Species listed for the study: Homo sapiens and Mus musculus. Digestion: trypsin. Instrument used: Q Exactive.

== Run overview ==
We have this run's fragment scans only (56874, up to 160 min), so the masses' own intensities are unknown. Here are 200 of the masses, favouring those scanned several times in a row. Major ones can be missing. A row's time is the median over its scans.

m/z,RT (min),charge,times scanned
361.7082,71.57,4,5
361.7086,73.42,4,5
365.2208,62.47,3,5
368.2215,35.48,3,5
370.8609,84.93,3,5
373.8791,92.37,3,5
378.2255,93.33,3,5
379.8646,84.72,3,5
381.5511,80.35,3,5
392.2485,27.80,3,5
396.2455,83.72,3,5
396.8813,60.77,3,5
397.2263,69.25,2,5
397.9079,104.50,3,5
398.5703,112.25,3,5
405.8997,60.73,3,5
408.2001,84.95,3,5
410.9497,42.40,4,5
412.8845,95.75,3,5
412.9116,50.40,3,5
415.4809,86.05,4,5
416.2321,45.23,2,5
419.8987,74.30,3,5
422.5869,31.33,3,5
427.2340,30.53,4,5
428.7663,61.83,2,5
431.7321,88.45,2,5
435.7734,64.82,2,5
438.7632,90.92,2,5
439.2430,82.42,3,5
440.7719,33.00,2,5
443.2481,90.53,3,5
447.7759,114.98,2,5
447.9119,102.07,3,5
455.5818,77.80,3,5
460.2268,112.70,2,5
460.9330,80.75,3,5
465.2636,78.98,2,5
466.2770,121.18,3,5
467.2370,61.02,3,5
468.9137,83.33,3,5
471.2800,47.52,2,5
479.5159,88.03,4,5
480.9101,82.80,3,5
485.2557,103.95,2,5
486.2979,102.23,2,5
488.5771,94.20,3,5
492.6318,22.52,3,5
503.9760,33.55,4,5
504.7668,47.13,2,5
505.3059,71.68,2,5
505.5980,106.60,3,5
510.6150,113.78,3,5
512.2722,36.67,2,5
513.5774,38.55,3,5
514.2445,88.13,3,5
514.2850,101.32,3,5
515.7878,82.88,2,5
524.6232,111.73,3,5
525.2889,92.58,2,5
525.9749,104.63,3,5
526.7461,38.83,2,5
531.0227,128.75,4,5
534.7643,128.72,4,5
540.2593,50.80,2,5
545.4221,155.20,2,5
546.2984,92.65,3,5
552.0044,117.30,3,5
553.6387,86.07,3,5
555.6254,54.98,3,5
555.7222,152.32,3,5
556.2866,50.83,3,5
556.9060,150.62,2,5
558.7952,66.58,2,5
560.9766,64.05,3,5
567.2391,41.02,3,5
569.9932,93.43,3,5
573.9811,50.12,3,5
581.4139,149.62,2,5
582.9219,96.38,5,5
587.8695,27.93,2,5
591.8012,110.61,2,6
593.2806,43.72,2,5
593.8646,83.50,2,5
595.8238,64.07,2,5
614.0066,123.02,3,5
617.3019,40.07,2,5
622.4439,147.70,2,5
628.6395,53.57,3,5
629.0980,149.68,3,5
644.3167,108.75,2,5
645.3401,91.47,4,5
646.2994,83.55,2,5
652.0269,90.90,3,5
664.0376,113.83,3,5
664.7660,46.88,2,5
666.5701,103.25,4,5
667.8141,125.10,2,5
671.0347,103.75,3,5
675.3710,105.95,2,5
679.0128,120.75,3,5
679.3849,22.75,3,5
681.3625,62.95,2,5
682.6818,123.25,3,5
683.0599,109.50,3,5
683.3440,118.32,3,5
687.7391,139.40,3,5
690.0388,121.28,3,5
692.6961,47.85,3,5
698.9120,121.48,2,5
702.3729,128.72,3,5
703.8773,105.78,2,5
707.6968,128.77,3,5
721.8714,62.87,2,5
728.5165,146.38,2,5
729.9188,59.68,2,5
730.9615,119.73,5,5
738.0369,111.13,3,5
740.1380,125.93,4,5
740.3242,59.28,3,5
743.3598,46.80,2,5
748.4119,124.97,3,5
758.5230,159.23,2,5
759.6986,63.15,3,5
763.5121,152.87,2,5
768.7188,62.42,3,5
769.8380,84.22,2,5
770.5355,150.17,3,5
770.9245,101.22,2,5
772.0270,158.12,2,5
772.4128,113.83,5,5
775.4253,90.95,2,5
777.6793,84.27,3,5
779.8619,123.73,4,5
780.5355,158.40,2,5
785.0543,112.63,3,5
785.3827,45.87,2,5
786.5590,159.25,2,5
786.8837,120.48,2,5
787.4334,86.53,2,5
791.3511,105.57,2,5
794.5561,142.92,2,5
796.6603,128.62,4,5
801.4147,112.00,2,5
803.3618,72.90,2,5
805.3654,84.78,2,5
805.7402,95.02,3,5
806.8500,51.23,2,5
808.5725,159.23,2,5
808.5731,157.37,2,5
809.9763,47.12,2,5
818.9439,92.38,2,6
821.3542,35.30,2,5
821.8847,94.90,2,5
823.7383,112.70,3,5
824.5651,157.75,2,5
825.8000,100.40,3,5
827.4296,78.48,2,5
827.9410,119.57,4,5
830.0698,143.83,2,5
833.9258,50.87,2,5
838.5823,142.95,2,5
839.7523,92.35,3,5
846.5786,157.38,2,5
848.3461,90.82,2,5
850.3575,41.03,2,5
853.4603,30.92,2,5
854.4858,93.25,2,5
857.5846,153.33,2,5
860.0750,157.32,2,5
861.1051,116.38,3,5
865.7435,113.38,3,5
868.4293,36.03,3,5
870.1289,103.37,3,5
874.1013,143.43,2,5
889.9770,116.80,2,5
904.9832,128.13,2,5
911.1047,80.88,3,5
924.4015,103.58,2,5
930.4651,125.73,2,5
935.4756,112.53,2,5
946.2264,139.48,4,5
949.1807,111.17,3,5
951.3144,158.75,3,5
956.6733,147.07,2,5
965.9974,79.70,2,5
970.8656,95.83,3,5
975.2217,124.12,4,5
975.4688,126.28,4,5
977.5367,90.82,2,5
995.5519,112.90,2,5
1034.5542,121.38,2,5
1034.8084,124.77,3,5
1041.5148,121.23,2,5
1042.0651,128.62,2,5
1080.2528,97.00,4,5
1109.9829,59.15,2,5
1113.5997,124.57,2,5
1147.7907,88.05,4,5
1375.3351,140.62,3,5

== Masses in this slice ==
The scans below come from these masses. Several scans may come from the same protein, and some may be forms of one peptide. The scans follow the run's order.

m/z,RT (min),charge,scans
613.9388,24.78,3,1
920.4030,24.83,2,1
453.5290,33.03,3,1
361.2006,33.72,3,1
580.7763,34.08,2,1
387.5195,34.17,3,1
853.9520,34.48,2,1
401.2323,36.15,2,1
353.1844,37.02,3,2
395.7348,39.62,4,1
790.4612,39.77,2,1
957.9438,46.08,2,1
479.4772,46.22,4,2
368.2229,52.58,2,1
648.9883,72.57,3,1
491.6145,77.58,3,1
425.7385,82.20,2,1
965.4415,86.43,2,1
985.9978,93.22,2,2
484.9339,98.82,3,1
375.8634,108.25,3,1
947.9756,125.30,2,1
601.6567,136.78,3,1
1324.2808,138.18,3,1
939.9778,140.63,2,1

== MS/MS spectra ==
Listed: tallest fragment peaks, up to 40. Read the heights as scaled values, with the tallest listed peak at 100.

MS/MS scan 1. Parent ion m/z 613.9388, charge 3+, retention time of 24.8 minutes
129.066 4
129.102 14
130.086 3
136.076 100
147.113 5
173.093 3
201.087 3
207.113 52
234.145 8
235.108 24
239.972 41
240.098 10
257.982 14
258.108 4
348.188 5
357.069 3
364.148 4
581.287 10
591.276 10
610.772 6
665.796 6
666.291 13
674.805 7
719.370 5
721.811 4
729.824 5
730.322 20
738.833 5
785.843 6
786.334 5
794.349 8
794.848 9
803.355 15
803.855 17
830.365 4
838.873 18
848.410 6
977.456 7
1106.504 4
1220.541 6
Best match: YAEQQNEEEKNENSK 99%
Explained peaks: 129.102 y1-H2O; 130.086 y1-NH3; 136.076 imm(Y); 147.113 y1; 173.093 AE-CO internal; 201.087 AE internal; 207.113 a2; 234.145 y2; 235.108 b2; 240.098 EQ-H2O internal; 258.108 EQ internal; 348.188 y3; 364.148 b3; 591.276 y5; 610.772 y10(2+); 665.796 y11-H2O(2+); 666.291 y11-NH3(2+); 674.805 y11(2+); 719.370 y6; 729.824 y12-H2O(2+); 730.322 y12-NH3(2+); 738.833 y12(2+); 794.349 y13-H2O(2+); 794.848 y13-NH3(2+); 803.355 y13(2+); 803.855 y13(2+) iso1; 830.365 y14-NH3(2+); 838.873 y14(2+); 848.410 y7; 977.456 y8; 1106.504 y9; 1220.541 y10

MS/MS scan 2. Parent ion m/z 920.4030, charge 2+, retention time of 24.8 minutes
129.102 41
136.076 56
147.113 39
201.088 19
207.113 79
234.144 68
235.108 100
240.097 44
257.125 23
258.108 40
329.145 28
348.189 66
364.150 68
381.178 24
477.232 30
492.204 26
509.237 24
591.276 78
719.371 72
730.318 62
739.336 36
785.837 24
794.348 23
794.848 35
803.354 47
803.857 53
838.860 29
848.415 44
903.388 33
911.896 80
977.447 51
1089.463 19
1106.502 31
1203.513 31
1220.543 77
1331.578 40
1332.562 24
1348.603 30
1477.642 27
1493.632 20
The same neutral mass as scan 1, in a different charge state and at about the same time. The peaks in common include scan 1's y5, y6, y7, y8, y9, y10, y13(2+) and y14(2+).
Best match: YAEQQNEEEKNENSK 99%
Explained peaks: 129.102 y1-H2O; 136.076 imm(Y); 147.113 y1; 201.088 AE internal; 207.113 a2; 234.144 y2; 235.108 b2; 240.097 EQ-H2O internal; 257.125 QQ internal; 258.108 EQ internal; 329.145 AEQ internal; 348.189 y3; 364.150 b3; 477.232 y4; 492.204 b4; 591.276 y5; 719.371 y6; 730.318 y12-NH3(2+); 794.348 y13-H2O(2+); 794.848 y13-NH3(2+); 803.354 y13(2+); 803.857 y13(2+) iso1; 838.860 y14(2+); 848.415 y7; 911.896 prec-NH3(2+); 977.447 y8; 1089.463 y9-NH3; 1106.502 y9; 1203.513 y10-NH3; 1220.543 y10; 1331.578 y11-NH3; 1348.603 y11

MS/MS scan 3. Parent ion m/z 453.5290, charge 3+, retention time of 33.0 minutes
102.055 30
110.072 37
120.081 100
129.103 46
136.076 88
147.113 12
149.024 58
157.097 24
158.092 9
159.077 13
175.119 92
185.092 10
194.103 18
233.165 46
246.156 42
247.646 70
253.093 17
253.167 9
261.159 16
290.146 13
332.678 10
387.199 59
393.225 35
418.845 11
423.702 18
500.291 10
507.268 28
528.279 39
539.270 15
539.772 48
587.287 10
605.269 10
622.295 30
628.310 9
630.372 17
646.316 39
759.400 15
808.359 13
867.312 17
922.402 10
Best match: SPDHNGEDNFAR 99%
Explained peaks: 102.055 imm(E); 110.072 imm(H); 120.081 imm(F); 157.097 a2; 158.092 y1-NH3; 175.119 y1; 185.092 b2; 246.156 y2; 393.225 y3; 507.268 y4; 605.269 y5-NH3; 622.295 y5; 808.359 y7; 922.402 y8

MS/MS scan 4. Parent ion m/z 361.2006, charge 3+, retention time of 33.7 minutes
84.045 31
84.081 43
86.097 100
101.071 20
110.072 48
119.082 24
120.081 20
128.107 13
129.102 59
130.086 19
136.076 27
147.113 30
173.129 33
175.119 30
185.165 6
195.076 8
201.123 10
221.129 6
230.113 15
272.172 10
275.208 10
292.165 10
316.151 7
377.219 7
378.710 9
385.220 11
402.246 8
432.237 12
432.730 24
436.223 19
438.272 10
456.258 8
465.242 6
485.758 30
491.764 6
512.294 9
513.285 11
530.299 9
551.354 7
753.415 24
Best match: VTQSDLYKK 99%
Explained peaks: 84.045 imm(Q-NH3); 84.081 imm(K-NH3); 86.097 imm(L/I); 101.071 imm(Q); 129.102 y1-H2O; 130.086 y1-NH3; 136.076 imm(Y); 147.113 y1; 173.129 a2; 201.123 b2; 275.208 y2; 316.151 SDL internal; 432.237 y7-H2O(2+); 432.730 y7-NH3(2+); 438.272 y3; 491.764 y8(2+); 551.354 y4; 753.415 y6

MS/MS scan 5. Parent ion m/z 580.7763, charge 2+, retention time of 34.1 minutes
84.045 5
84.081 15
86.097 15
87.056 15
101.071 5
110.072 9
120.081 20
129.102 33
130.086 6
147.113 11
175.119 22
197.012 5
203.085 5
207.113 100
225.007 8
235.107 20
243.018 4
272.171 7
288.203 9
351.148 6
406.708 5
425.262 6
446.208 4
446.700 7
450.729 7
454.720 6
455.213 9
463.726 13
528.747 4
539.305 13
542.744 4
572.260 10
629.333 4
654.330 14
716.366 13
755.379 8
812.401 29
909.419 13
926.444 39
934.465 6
Best match: SFNGTDNHIR 99%
Explained peaks: 86.097 imm(L/I); 87.056 imm(N); 110.072 imm(H); 120.081 imm(F); 175.119 y1; 207.113 a2; 235.107 b2; 288.203 y2; 406.708 y7(2+); 425.262 y3; 454.720 y8-H2O(2+); 455.213 y8-NH3(2+); 463.726 y8(2+); 528.747 y9-NH3(2+); 539.305 y4; 572.260 prec-NH3(2+); 654.330 y5; 755.379 y6; 812.401 y7; 909.419 y8-NH3; 926.444 y8

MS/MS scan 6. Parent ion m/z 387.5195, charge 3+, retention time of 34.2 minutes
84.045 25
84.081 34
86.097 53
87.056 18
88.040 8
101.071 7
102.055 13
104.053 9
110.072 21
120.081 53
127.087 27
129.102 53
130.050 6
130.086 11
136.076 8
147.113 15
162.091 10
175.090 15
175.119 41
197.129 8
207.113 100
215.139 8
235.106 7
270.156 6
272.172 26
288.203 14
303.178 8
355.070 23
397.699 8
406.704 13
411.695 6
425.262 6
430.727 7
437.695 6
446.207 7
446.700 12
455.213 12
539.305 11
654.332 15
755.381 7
The same neutral mass as scan 5, at another charge and at about the same time. The peaks in common include that scan's b2, y1, y2, y3, y4, y5, y6 and y7(2+).
Best match: SFNGTDNHIR 99%
Explained peaks: 86.097 imm(L/I); 87.056 imm(N); 88.040 imm(D); 110.072 imm(H); 120.081 imm(F); 175.119 y1; 207.113 a2; 235.106 b2; 270.156 y4(2+); 288.203 y2; 397.699 y7-H2O(2+); 406.704 y7(2+); 425.262 y3; 455.213 y8-NH3(2+); 539.305 y4; 654.332 y5; 755.381 y6

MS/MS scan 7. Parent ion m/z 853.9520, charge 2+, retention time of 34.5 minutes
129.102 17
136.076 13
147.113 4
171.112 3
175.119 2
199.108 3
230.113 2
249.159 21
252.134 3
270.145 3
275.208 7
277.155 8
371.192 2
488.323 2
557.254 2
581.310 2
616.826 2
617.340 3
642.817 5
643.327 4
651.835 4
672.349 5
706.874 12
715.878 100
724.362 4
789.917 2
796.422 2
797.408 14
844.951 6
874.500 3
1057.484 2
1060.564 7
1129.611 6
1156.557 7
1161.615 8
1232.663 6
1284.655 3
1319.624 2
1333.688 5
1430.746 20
Best match: IYPTATGEKEENVKK 99%
Explained peaks: 129.102 y1-H2O; 136.076 imm(Y); 147.113 y1; 171.112 PT-CO internal; 199.108 PT internal; 230.113 ATG internal; 249.159 a2; 252.134 PTA-H2O internal; 270.145 PTA internal; 275.208 y2; 277.155 b2; 371.192 PTAT internal; 488.323 y4; 557.254 PTATGE internal; 581.310 y10(2+); 616.826 y11(2+); 706.874 y13-H2O(2+); 715.878 y13(2+); 797.408 y14(2+); 844.951 prec-H2O(2+); 874.500 y7; 1060.564 y9; 1161.615 y10; 1333.688 y12; 1430.746 y13

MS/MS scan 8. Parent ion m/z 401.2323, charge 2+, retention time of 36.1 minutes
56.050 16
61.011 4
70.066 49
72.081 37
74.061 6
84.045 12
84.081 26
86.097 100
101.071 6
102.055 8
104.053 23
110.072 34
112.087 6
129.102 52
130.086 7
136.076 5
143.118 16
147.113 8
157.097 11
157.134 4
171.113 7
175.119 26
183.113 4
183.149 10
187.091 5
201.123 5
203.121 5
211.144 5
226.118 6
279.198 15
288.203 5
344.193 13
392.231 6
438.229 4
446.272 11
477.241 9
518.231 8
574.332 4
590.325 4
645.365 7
Best match: GVAQGLTR 95%
Explained peaks: 72.081 imm(V); 74.061 imm(T); 84.045 imm(Q-NH3); 86.097 imm(L/I); 101.071 imm(Q); 112.087 imm(R-NH3); 129.102 a2; 143.118 VA-CO internal; 157.097 b2; 171.113 VA internal; 175.119 y1; 392.231 prec-H2O(2+); 446.272 y4; 574.332 y5; 645.365 y6

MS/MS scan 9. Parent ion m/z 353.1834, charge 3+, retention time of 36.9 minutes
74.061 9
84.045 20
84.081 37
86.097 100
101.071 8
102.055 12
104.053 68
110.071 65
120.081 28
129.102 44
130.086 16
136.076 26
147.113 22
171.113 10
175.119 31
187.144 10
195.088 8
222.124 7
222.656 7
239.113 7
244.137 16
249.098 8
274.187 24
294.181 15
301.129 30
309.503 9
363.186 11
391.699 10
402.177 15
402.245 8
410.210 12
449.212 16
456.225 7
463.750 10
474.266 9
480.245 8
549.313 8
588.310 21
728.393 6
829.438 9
Best match: MPTLEHTTK 99%
Explained peaks: 74.061 y1(2+); 84.045 imm(E-H2O); 84.081 imm(K-NH3); 86.097 imm(L/I); 102.055 imm(E); 104.053 imm(M); 110.071 imm(H); 129.102 y1-H2O; 130.086 y1-NH3; 147.113 y1; 309.503 y8(3+); 456.225 b8(2+); 463.750 y8(2+); 728.393 y6; 829.438 y7

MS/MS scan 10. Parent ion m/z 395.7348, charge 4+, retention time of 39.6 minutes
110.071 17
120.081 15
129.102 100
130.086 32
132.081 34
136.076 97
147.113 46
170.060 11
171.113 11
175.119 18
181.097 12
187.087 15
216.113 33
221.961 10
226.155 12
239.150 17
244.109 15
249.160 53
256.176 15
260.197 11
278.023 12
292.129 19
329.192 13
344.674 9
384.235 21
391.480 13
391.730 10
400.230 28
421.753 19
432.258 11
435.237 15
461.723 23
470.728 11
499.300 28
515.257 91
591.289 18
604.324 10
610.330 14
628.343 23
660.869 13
Best match: VRQPEKPKEDLLK 99%
Explained peaks: 120.081 b2-NH3(2+); 129.102 y1-H2O; 130.086 y1-NH3; 147.113 y1; 239.150 b2-NH3; 256.176 b2; 260.197 y2; 384.235 b3; 391.480 prec-NH3(4+); 391.730 prec-NH3(4+) iso1; 421.753 y7(2+); 604.324 b10(2+); 610.330 b5; 660.869 b11(2+)

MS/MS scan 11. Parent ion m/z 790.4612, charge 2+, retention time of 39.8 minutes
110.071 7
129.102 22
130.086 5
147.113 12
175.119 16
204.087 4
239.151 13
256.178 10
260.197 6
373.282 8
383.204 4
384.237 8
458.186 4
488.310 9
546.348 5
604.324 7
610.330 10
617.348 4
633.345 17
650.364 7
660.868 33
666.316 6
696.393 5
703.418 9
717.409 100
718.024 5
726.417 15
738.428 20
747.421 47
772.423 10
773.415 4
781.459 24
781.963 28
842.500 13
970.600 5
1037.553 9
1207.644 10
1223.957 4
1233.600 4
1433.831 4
The same neutral mass as scan 10, at another charge and at about the same time. Shared peaks include that scan's b2, b3, b5, b10(2+), b11(2+), y1 and y2.
Best match: VRQPEKPKEDLLK 99%
Explained peaks: 129.102 y1-H2O; 130.086 y1-NH3; 147.113 y1; 239.151 b2-NH3; 256.178 b2; 260.197 y2; 373.282 y3; 384.237 b3; 488.310 y4; 604.324 b10(2+); 610.330 b5; 617.348 y5; 660.868 b11(2+); 696.393 PKEDLL internal; 717.409 b12(2+); 738.428 b6; 781.459 prec-H2O(2+); 781.963 prec-NH3(2+); 842.500 y7; 970.600 y8; 1207.644 b10; 1433.831 b12

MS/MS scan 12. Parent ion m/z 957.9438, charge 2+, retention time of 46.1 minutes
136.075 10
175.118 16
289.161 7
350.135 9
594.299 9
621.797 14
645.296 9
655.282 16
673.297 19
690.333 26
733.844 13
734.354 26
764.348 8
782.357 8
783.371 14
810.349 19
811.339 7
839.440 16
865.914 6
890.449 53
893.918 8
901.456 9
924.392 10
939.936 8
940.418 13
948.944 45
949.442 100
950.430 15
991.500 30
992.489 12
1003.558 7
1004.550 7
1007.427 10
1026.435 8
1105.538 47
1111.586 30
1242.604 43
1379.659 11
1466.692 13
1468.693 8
Best match: EGYVSHHNTPAQSFANR 99%
Explained peaks: 136.075 imm(Y); 175.118 y1; 289.161 y2; 350.135 b3; 594.299 y5; 621.797 y11(2+); 645.296 a6; 655.282 b6-H2O; 673.297 b6; 690.333 y12(2+); 733.844 y13(2+); 782.357 a7; 783.371 y14(2+); 810.349 b7; 890.449 y8; 924.392 b8; 948.944 prec-H2O(2+); 949.442 prec-NH3(2+); 991.500 y9; 1007.427 b9-H2O; 1105.538 y10; 1242.604 y11; 1379.659 y12; 1466.692 y13

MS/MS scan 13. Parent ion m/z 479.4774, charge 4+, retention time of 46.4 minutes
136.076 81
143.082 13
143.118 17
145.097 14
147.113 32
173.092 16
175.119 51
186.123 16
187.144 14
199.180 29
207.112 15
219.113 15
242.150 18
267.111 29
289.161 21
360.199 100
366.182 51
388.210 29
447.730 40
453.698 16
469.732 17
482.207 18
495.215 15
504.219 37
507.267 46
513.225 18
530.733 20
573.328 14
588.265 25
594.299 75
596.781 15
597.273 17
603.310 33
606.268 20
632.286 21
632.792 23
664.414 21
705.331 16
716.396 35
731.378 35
Same neutral mass as scan 12, in a different charge state and at about the same time. The peaks in common include scan 12's y1, y2 and y5.
Best match: EGYVSHHNTPAQSFANR 90%
Explained peaks: 136.076 imm(Y); 175.119 y1; 219.113 FA internal; 289.161 y2; 360.199 y3; 453.698 b8-H2O(2+); 504.219 b9-H2O(2+); 507.267 y4; 513.225 b9(2+); 588.265 b11-H2O(2+); 594.299 y5; 597.273 b11(2+); 705.331 y6-NH3

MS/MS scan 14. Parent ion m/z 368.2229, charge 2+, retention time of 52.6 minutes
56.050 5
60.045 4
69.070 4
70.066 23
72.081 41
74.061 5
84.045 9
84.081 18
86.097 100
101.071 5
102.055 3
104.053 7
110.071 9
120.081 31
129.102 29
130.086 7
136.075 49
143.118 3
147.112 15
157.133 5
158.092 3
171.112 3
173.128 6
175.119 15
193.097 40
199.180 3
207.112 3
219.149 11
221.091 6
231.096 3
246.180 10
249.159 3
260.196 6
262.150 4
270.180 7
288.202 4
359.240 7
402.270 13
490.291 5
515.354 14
Best match: GYIGVVK 95%
Explained peaks: 72.081 imm(V); 84.081 imm(K-NH3); 86.097 imm(L/I); 129.102 y1-H2O; 130.086 y1-NH3; 136.075 imm(Y); 143.118 IG-CO internal; 147.112 y1; 171.112 IG internal; 193.097 a2; 221.091 b2; 246.180 y2; 270.180 IGV internal; 402.270 y4; 515.354 y5

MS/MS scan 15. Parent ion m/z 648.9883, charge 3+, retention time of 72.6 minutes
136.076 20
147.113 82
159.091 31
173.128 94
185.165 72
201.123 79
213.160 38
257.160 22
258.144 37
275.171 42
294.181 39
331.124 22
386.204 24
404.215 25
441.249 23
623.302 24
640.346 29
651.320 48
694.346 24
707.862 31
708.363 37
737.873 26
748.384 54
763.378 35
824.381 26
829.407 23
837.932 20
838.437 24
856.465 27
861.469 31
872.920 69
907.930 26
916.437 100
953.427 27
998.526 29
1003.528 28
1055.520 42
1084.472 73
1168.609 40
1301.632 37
Best match: ISSDQLSSEHLSSAVEQK 99%
Explained peaks: 147.113 y1; 173.128 a2; 201.123 b2; 257.160 y2-H2O; 258.144 y2-NH3; 275.171 y2; 331.124 SDQ internal; 386.204 y3-H2O; 404.215 y3; 651.320 y12(2+); 707.862 y13(2+); 708.363 y13(2+) iso1; 748.384 y7; 763.378 y14-NH3(2+); 829.407 y15(2+); 861.469 y8; 872.920 y16(2+); 907.930 y17-NH3(2+); 916.437 y17(2+); 998.526 y9; 1301.632 y12

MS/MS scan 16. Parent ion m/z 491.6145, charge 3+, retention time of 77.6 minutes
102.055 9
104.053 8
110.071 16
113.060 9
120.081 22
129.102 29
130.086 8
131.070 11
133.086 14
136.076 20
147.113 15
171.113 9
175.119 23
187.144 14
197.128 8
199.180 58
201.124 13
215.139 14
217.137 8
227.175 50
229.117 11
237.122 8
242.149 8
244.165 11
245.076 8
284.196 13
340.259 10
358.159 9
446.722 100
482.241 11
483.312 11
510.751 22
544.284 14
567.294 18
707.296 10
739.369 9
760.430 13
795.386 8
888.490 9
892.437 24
Best match: LLLLGAPGGHGGPASR 99%
Explained peaks: 110.071 imm(H); 171.113 LG internal; 175.119 y1; 199.180 a2; 227.175 b2; 242.149 LGA internal; 284.196 LLG internal; 340.259 b3; 446.722 y10(2+); 482.241 y11(2+); 510.751 y12(2+); 544.284 y6; 567.294 y13(2+); 795.386 y9; 892.437 y10

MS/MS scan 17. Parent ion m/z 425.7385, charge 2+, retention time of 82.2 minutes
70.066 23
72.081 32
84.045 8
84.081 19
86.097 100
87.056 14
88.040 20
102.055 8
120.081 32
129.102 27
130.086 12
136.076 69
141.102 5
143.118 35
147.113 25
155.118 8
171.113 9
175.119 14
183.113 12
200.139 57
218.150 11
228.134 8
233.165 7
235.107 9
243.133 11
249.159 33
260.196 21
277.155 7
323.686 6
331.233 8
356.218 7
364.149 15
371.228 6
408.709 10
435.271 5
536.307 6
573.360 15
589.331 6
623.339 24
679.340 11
Best match: NLSFEIK 99%
Explained peaks: 84.045 imm(E-H2O); 84.081 imm(K-NH3); 86.097 imm(L/I); 87.056 a1; 102.055 imm(E); 120.081 imm(F); 129.102 y1-H2O; 130.086 y1-NH3; 147.113 y1; 200.139 a2; 228.134 b2; 235.107 SF internal; 243.133 EI internal; 260.196 y2; 364.149 SFE internal; 371.228 y3-H2O; 536.307 y4; 623.339 y5

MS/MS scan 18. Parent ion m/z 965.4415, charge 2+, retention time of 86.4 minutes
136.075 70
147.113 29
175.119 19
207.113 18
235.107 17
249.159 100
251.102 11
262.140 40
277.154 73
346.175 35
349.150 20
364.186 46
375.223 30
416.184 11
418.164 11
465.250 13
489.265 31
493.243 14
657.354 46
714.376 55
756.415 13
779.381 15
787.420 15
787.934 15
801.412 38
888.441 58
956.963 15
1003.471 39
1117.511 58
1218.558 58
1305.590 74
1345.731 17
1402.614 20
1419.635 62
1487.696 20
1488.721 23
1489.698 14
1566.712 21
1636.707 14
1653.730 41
Best match: IYSFNSTNDSSGPANLDK 99%
Explained peaks: 136.075 imm(Y); 147.113 y1; 207.113 SF-CO internal; 235.107 SF internal; 249.159 a2; 251.102 YS internal; 262.140 y2; 277.154 b2; 346.175 b3-H2O; 349.150 SFN internal; 364.186 b3; 375.223 y3; 489.265 y4; 493.243 b4-H2O; 657.354 y6; 714.376 y7; 801.412 y8; 888.441 y9; 1003.471 y10; 1117.511 y11; 1218.558 y12; 1305.590 y13; 1402.614 y14-NH3; 1419.635 y14; 1566.712 y15; 1636.707 y16-NH3; 1653.730 y16

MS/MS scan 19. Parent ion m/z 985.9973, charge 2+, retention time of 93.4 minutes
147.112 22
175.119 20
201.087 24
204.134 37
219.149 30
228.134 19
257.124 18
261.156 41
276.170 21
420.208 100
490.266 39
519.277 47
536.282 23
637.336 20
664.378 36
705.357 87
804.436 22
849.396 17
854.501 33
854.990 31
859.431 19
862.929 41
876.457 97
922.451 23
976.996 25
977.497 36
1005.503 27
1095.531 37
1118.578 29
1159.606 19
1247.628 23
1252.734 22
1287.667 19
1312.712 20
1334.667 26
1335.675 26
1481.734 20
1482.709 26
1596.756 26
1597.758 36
Best match: VFKDFSELEPDKFQNK 99%
Explained peaks: 147.112 y1; 219.149 a2; 261.156 y2; 276.170 FK internal; 490.266 b4; 536.282 y4; 637.336 b5; 664.378 y5; 859.431 y7-NH3; 862.929 y14(2+); 876.457 y7; 976.996 prec-H2O(2+); 977.497 prec-H2O(2+) iso1; 1005.503 y8; 1095.531 b9; 1118.578 y9; 1247.628 y10; 1334.667 y11; 1335.675 y11 iso1; 1481.734 y12; 1596.756 y13; 1597.758 y13 iso1

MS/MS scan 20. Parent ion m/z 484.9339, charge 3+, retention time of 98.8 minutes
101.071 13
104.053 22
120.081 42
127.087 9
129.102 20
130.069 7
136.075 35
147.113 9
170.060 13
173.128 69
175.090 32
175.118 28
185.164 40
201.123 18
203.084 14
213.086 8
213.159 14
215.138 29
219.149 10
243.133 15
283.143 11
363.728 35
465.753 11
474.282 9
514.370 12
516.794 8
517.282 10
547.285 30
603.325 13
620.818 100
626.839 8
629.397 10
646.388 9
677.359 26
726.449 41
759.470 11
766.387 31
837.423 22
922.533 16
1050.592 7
Best match: SIAMQYLELTKR 95%
Explained peaks: 101.071 imm(Q); 104.053 imm(M); 136.075 imm(Y); 173.128 a2; 175.118 y1; 201.123 b2; 516.794 y8-H2O(2+); 517.282 y8-NH3(2+); 626.839 y10(2+); 646.388 y5; 759.470 y6; 922.533 y7; 1050.592 y8

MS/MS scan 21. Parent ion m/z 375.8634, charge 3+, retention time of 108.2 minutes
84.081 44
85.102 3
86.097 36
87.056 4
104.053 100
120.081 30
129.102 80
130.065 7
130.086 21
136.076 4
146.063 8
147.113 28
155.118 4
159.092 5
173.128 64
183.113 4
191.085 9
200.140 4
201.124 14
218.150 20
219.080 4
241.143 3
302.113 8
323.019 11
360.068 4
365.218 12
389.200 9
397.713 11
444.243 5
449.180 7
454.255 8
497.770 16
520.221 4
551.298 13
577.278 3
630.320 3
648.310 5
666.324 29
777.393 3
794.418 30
Best match: MSLKDWFAK 99%
Explained peaks: 84.081 imm(K-NH3); 86.097 imm(L/I); 104.053 imm(M); 120.081 imm(F); 129.102 y1-H2O; 130.086 y1-NH3; 147.113 y1; 159.092 imm(W); 183.113 y3(2+); 191.085 a2; 200.140 y2-H2O; 201.124 y2-NH3; 218.150 y2; 219.080 b2; 302.113 DW internal; 365.218 y3; 389.200 y6-NH3(2+); 397.713 y6(2+); 444.243 SLKD internal; 449.180 DWF internal; 454.255 y7(2+); 497.770 y8(2+); 520.221 DWFA internal; 551.298 y4; 577.278 KDWF internal; 648.310 y5-H2O; 666.324 y5; 777.393 y6-NH3; 794.418 y6

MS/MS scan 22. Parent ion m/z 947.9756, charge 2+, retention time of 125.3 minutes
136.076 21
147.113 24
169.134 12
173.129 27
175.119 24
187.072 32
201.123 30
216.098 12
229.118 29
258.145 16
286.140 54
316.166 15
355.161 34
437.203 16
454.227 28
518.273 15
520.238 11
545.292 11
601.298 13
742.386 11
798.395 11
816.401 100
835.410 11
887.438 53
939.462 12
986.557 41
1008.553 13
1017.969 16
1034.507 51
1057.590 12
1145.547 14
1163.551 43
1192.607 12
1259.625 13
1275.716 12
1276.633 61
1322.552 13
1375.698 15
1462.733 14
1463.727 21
Best match: GEVFSVLEFAPSNHSFK 90%
Explained peaks: 147.113 y1; 187.072 b2; 201.123 EV-CO internal; 229.118 EV internal; 258.145 a3; 286.140 b3; 316.166 FAP internal; 518.273 y4; 520.238 b5; 601.298 b6-H2O; 798.395 y7-H2O; 816.401 y7; 887.438 y8; 939.462 prec-NH3(2+); 1034.507 y9; 1145.547 y10-H2O; 1163.551 y10; 1276.633 y11; 1375.698 y12; 1462.733 y13; 1463.727 y13 iso1

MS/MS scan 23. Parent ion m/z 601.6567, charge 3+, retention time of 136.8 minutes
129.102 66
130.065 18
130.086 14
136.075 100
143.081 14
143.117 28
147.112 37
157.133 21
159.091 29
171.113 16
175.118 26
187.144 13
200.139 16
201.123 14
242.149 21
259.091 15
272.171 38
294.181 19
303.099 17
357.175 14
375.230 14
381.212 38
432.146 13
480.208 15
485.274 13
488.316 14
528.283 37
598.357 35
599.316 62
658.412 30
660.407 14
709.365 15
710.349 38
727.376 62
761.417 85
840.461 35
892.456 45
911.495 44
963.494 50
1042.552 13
Best match: KLQDLYMALQAFSFK 99%
Explained peaks: 129.102 y1-H2O; 130.086 y1-NH3; 136.075 imm(Y); 147.112 y1; 242.149 LQ internal; 294.181 y2; 357.175 LQD internal; 381.212 y3; 485.274 b4; 528.283 y4; 598.357 b5; 599.316 y5; 709.365 y6-H2O; 710.349 y6-NH3; 727.376 y6; 761.417 b6; 840.461 y7; 892.456 b7; 911.495 y8; 963.494 b8

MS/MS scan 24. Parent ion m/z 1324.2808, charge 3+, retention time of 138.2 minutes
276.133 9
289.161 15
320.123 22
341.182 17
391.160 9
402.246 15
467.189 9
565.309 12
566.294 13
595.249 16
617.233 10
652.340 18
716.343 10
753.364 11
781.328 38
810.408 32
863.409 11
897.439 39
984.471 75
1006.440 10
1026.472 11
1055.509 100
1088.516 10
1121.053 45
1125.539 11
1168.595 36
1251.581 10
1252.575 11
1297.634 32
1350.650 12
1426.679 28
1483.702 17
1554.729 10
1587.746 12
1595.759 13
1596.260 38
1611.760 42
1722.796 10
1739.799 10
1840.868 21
Best match: GFDFQWPQPDKPMFFYVTQGQEEIASSGTSYLNR 99%
Explained peaks: 276.133 FQ internal; 289.161 y2; 320.123 b3; 341.182 PDK internal; 391.160 DFQ internal; 402.246 y3; 467.189 b4; 565.309 y4; 566.294 PQPDK internal; 595.249 b5; 652.340 y5; 716.343 PDKPMF internal; 781.328 b6; 810.408 y7; 897.439 y8; 984.471 y9; 1006.440 b8; 1055.509 y10; 1125.539 y20(2+); 1168.595 y11; 1297.634 y12; 1426.679 y13; 1554.729 y14; 1595.759 y28(2+); 1596.260 y28(2+) iso1; 1611.760 y15; 1722.796 y16-NH3; 1739.799 y16; 1840.868 y17

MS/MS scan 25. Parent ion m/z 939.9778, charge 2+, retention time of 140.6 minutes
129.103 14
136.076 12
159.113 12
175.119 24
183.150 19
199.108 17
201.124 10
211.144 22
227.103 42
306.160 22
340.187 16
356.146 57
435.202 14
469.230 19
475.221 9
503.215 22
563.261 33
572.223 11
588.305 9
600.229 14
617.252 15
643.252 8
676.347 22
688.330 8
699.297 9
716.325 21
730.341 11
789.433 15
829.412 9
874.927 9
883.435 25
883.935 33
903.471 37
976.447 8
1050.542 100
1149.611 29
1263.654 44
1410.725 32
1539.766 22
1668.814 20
Best match: IPEEFNVFNLIQEMR 99%
Explained peaks: 175.119 y1; 183.150 a2; 199.108 PE-CO internal; 211.144 b2; 227.103 PE internal; 306.160 y2; 340.187 b3; 356.146 PEE internal; 435.202 y3; 469.230 b4; 503.215 PEEF internal; 563.261 y4; 676.347 y5; 716.325 PEEFNV internal; 730.341 b6; 789.433 y6; 829.412 b7; 874.927 y14-NH3(2+); 883.435 y14(2+); 883.935 y14(2+) iso1; 903.471 y7; 1050.542 y8; 1149.611 y9; 1263.654 y10; 1410.725 y11; 1539.766 y12; 1668.814 y13

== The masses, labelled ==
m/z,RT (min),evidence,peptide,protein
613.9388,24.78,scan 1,YAEQQNEEEKNENSK,DHX29
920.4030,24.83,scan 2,YAEQQNEEEKNENSK,DHX29
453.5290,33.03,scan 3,SPDHNGEDNFAR,PTPN12
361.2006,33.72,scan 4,VTQSDLYKK,TPD52L2
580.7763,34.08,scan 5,SFNGTDNHIR,FAM83B
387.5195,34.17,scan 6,SFNGTDNHIR,FAM83B
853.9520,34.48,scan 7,IYPTATGEKEENVKK,PTPN12
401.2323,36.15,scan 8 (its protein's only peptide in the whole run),GVAQGLTR,BLTP2 (rests on one peptide)
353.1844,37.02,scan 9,MPTLEHTTK,FAM83B
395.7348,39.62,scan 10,VRQPEKPKEDLLK,FAM83B
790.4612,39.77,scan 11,VRQPEKPKEDLLK,FAM83B
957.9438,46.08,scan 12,EGYVSHHNTPAQSFANR,FAM83B
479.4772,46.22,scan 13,EGYVSHHNTPAQSFANR,FAM83B
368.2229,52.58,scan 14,GYIGVVK,SUPT5H
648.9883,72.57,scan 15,ISSDQLSSEHLSSAVEQK,VWA8
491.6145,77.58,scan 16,LLLLGAPGGHGGPASR,VWA8
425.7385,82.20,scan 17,NLSFEIK,PTPN12
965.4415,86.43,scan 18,IYSFNSTNDSSGPANLDK,DHX29
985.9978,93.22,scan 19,VFKDFSELEPDKFQNK,PYGL
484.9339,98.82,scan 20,SIAMQYLELTKR,VWA8
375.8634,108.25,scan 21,MSLKDWFAK,SUPT5H
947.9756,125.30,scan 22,GEVFSVLEFAPSNHSFK,UBE2O
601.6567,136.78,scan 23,KLQDLYMALQAFSFK,DHX29
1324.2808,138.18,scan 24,GFDFQWPQPDKPMFFYVTQGQEEIASSGTSYLNR,UPF1
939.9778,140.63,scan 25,IPEEFNVFNLIQEMR,PTPN12

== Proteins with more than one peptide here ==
- Scans 1, 2, 18 and 23: 3 peptides of ATP-dependent RNA helicase DHX29 (DHX29, Q7Z478). These scans cover residues 66-83, 123-137 and 236-250 of its 1369 residues.
- Scans 3, 7, 17 and 25: 4 peptides of Tyrosine-protein phosphatase non-receptor type 12 (PTPN12, Q05209). These scans cover residues 19-30, 47-61, 256-270 and 433-439 of its 780 residues.
- Scans 5, 6, 9, 10, 11, 12 and 13: 4 peptides of Protein FAM83B (FAM83B, Q5T0W9). These scans cover residues 431-447, 466-475, 481-489 and 693-705 of its 1011 residues.
- Scans 14 and 21: 2 peptides of Transcription elongation factor SPT5 (SUPT5H, O00267). These scans cover residues 320-328 and 719-725 of its 1087 residues.
- Scans 15, 16 and 20: 3 peptides of von Willebrand factor A domain-containing protein 8 (VWA8, A3KMH1). These scans cover residues 5-20, 118-129 and 1335-1352 of its 1905 residues.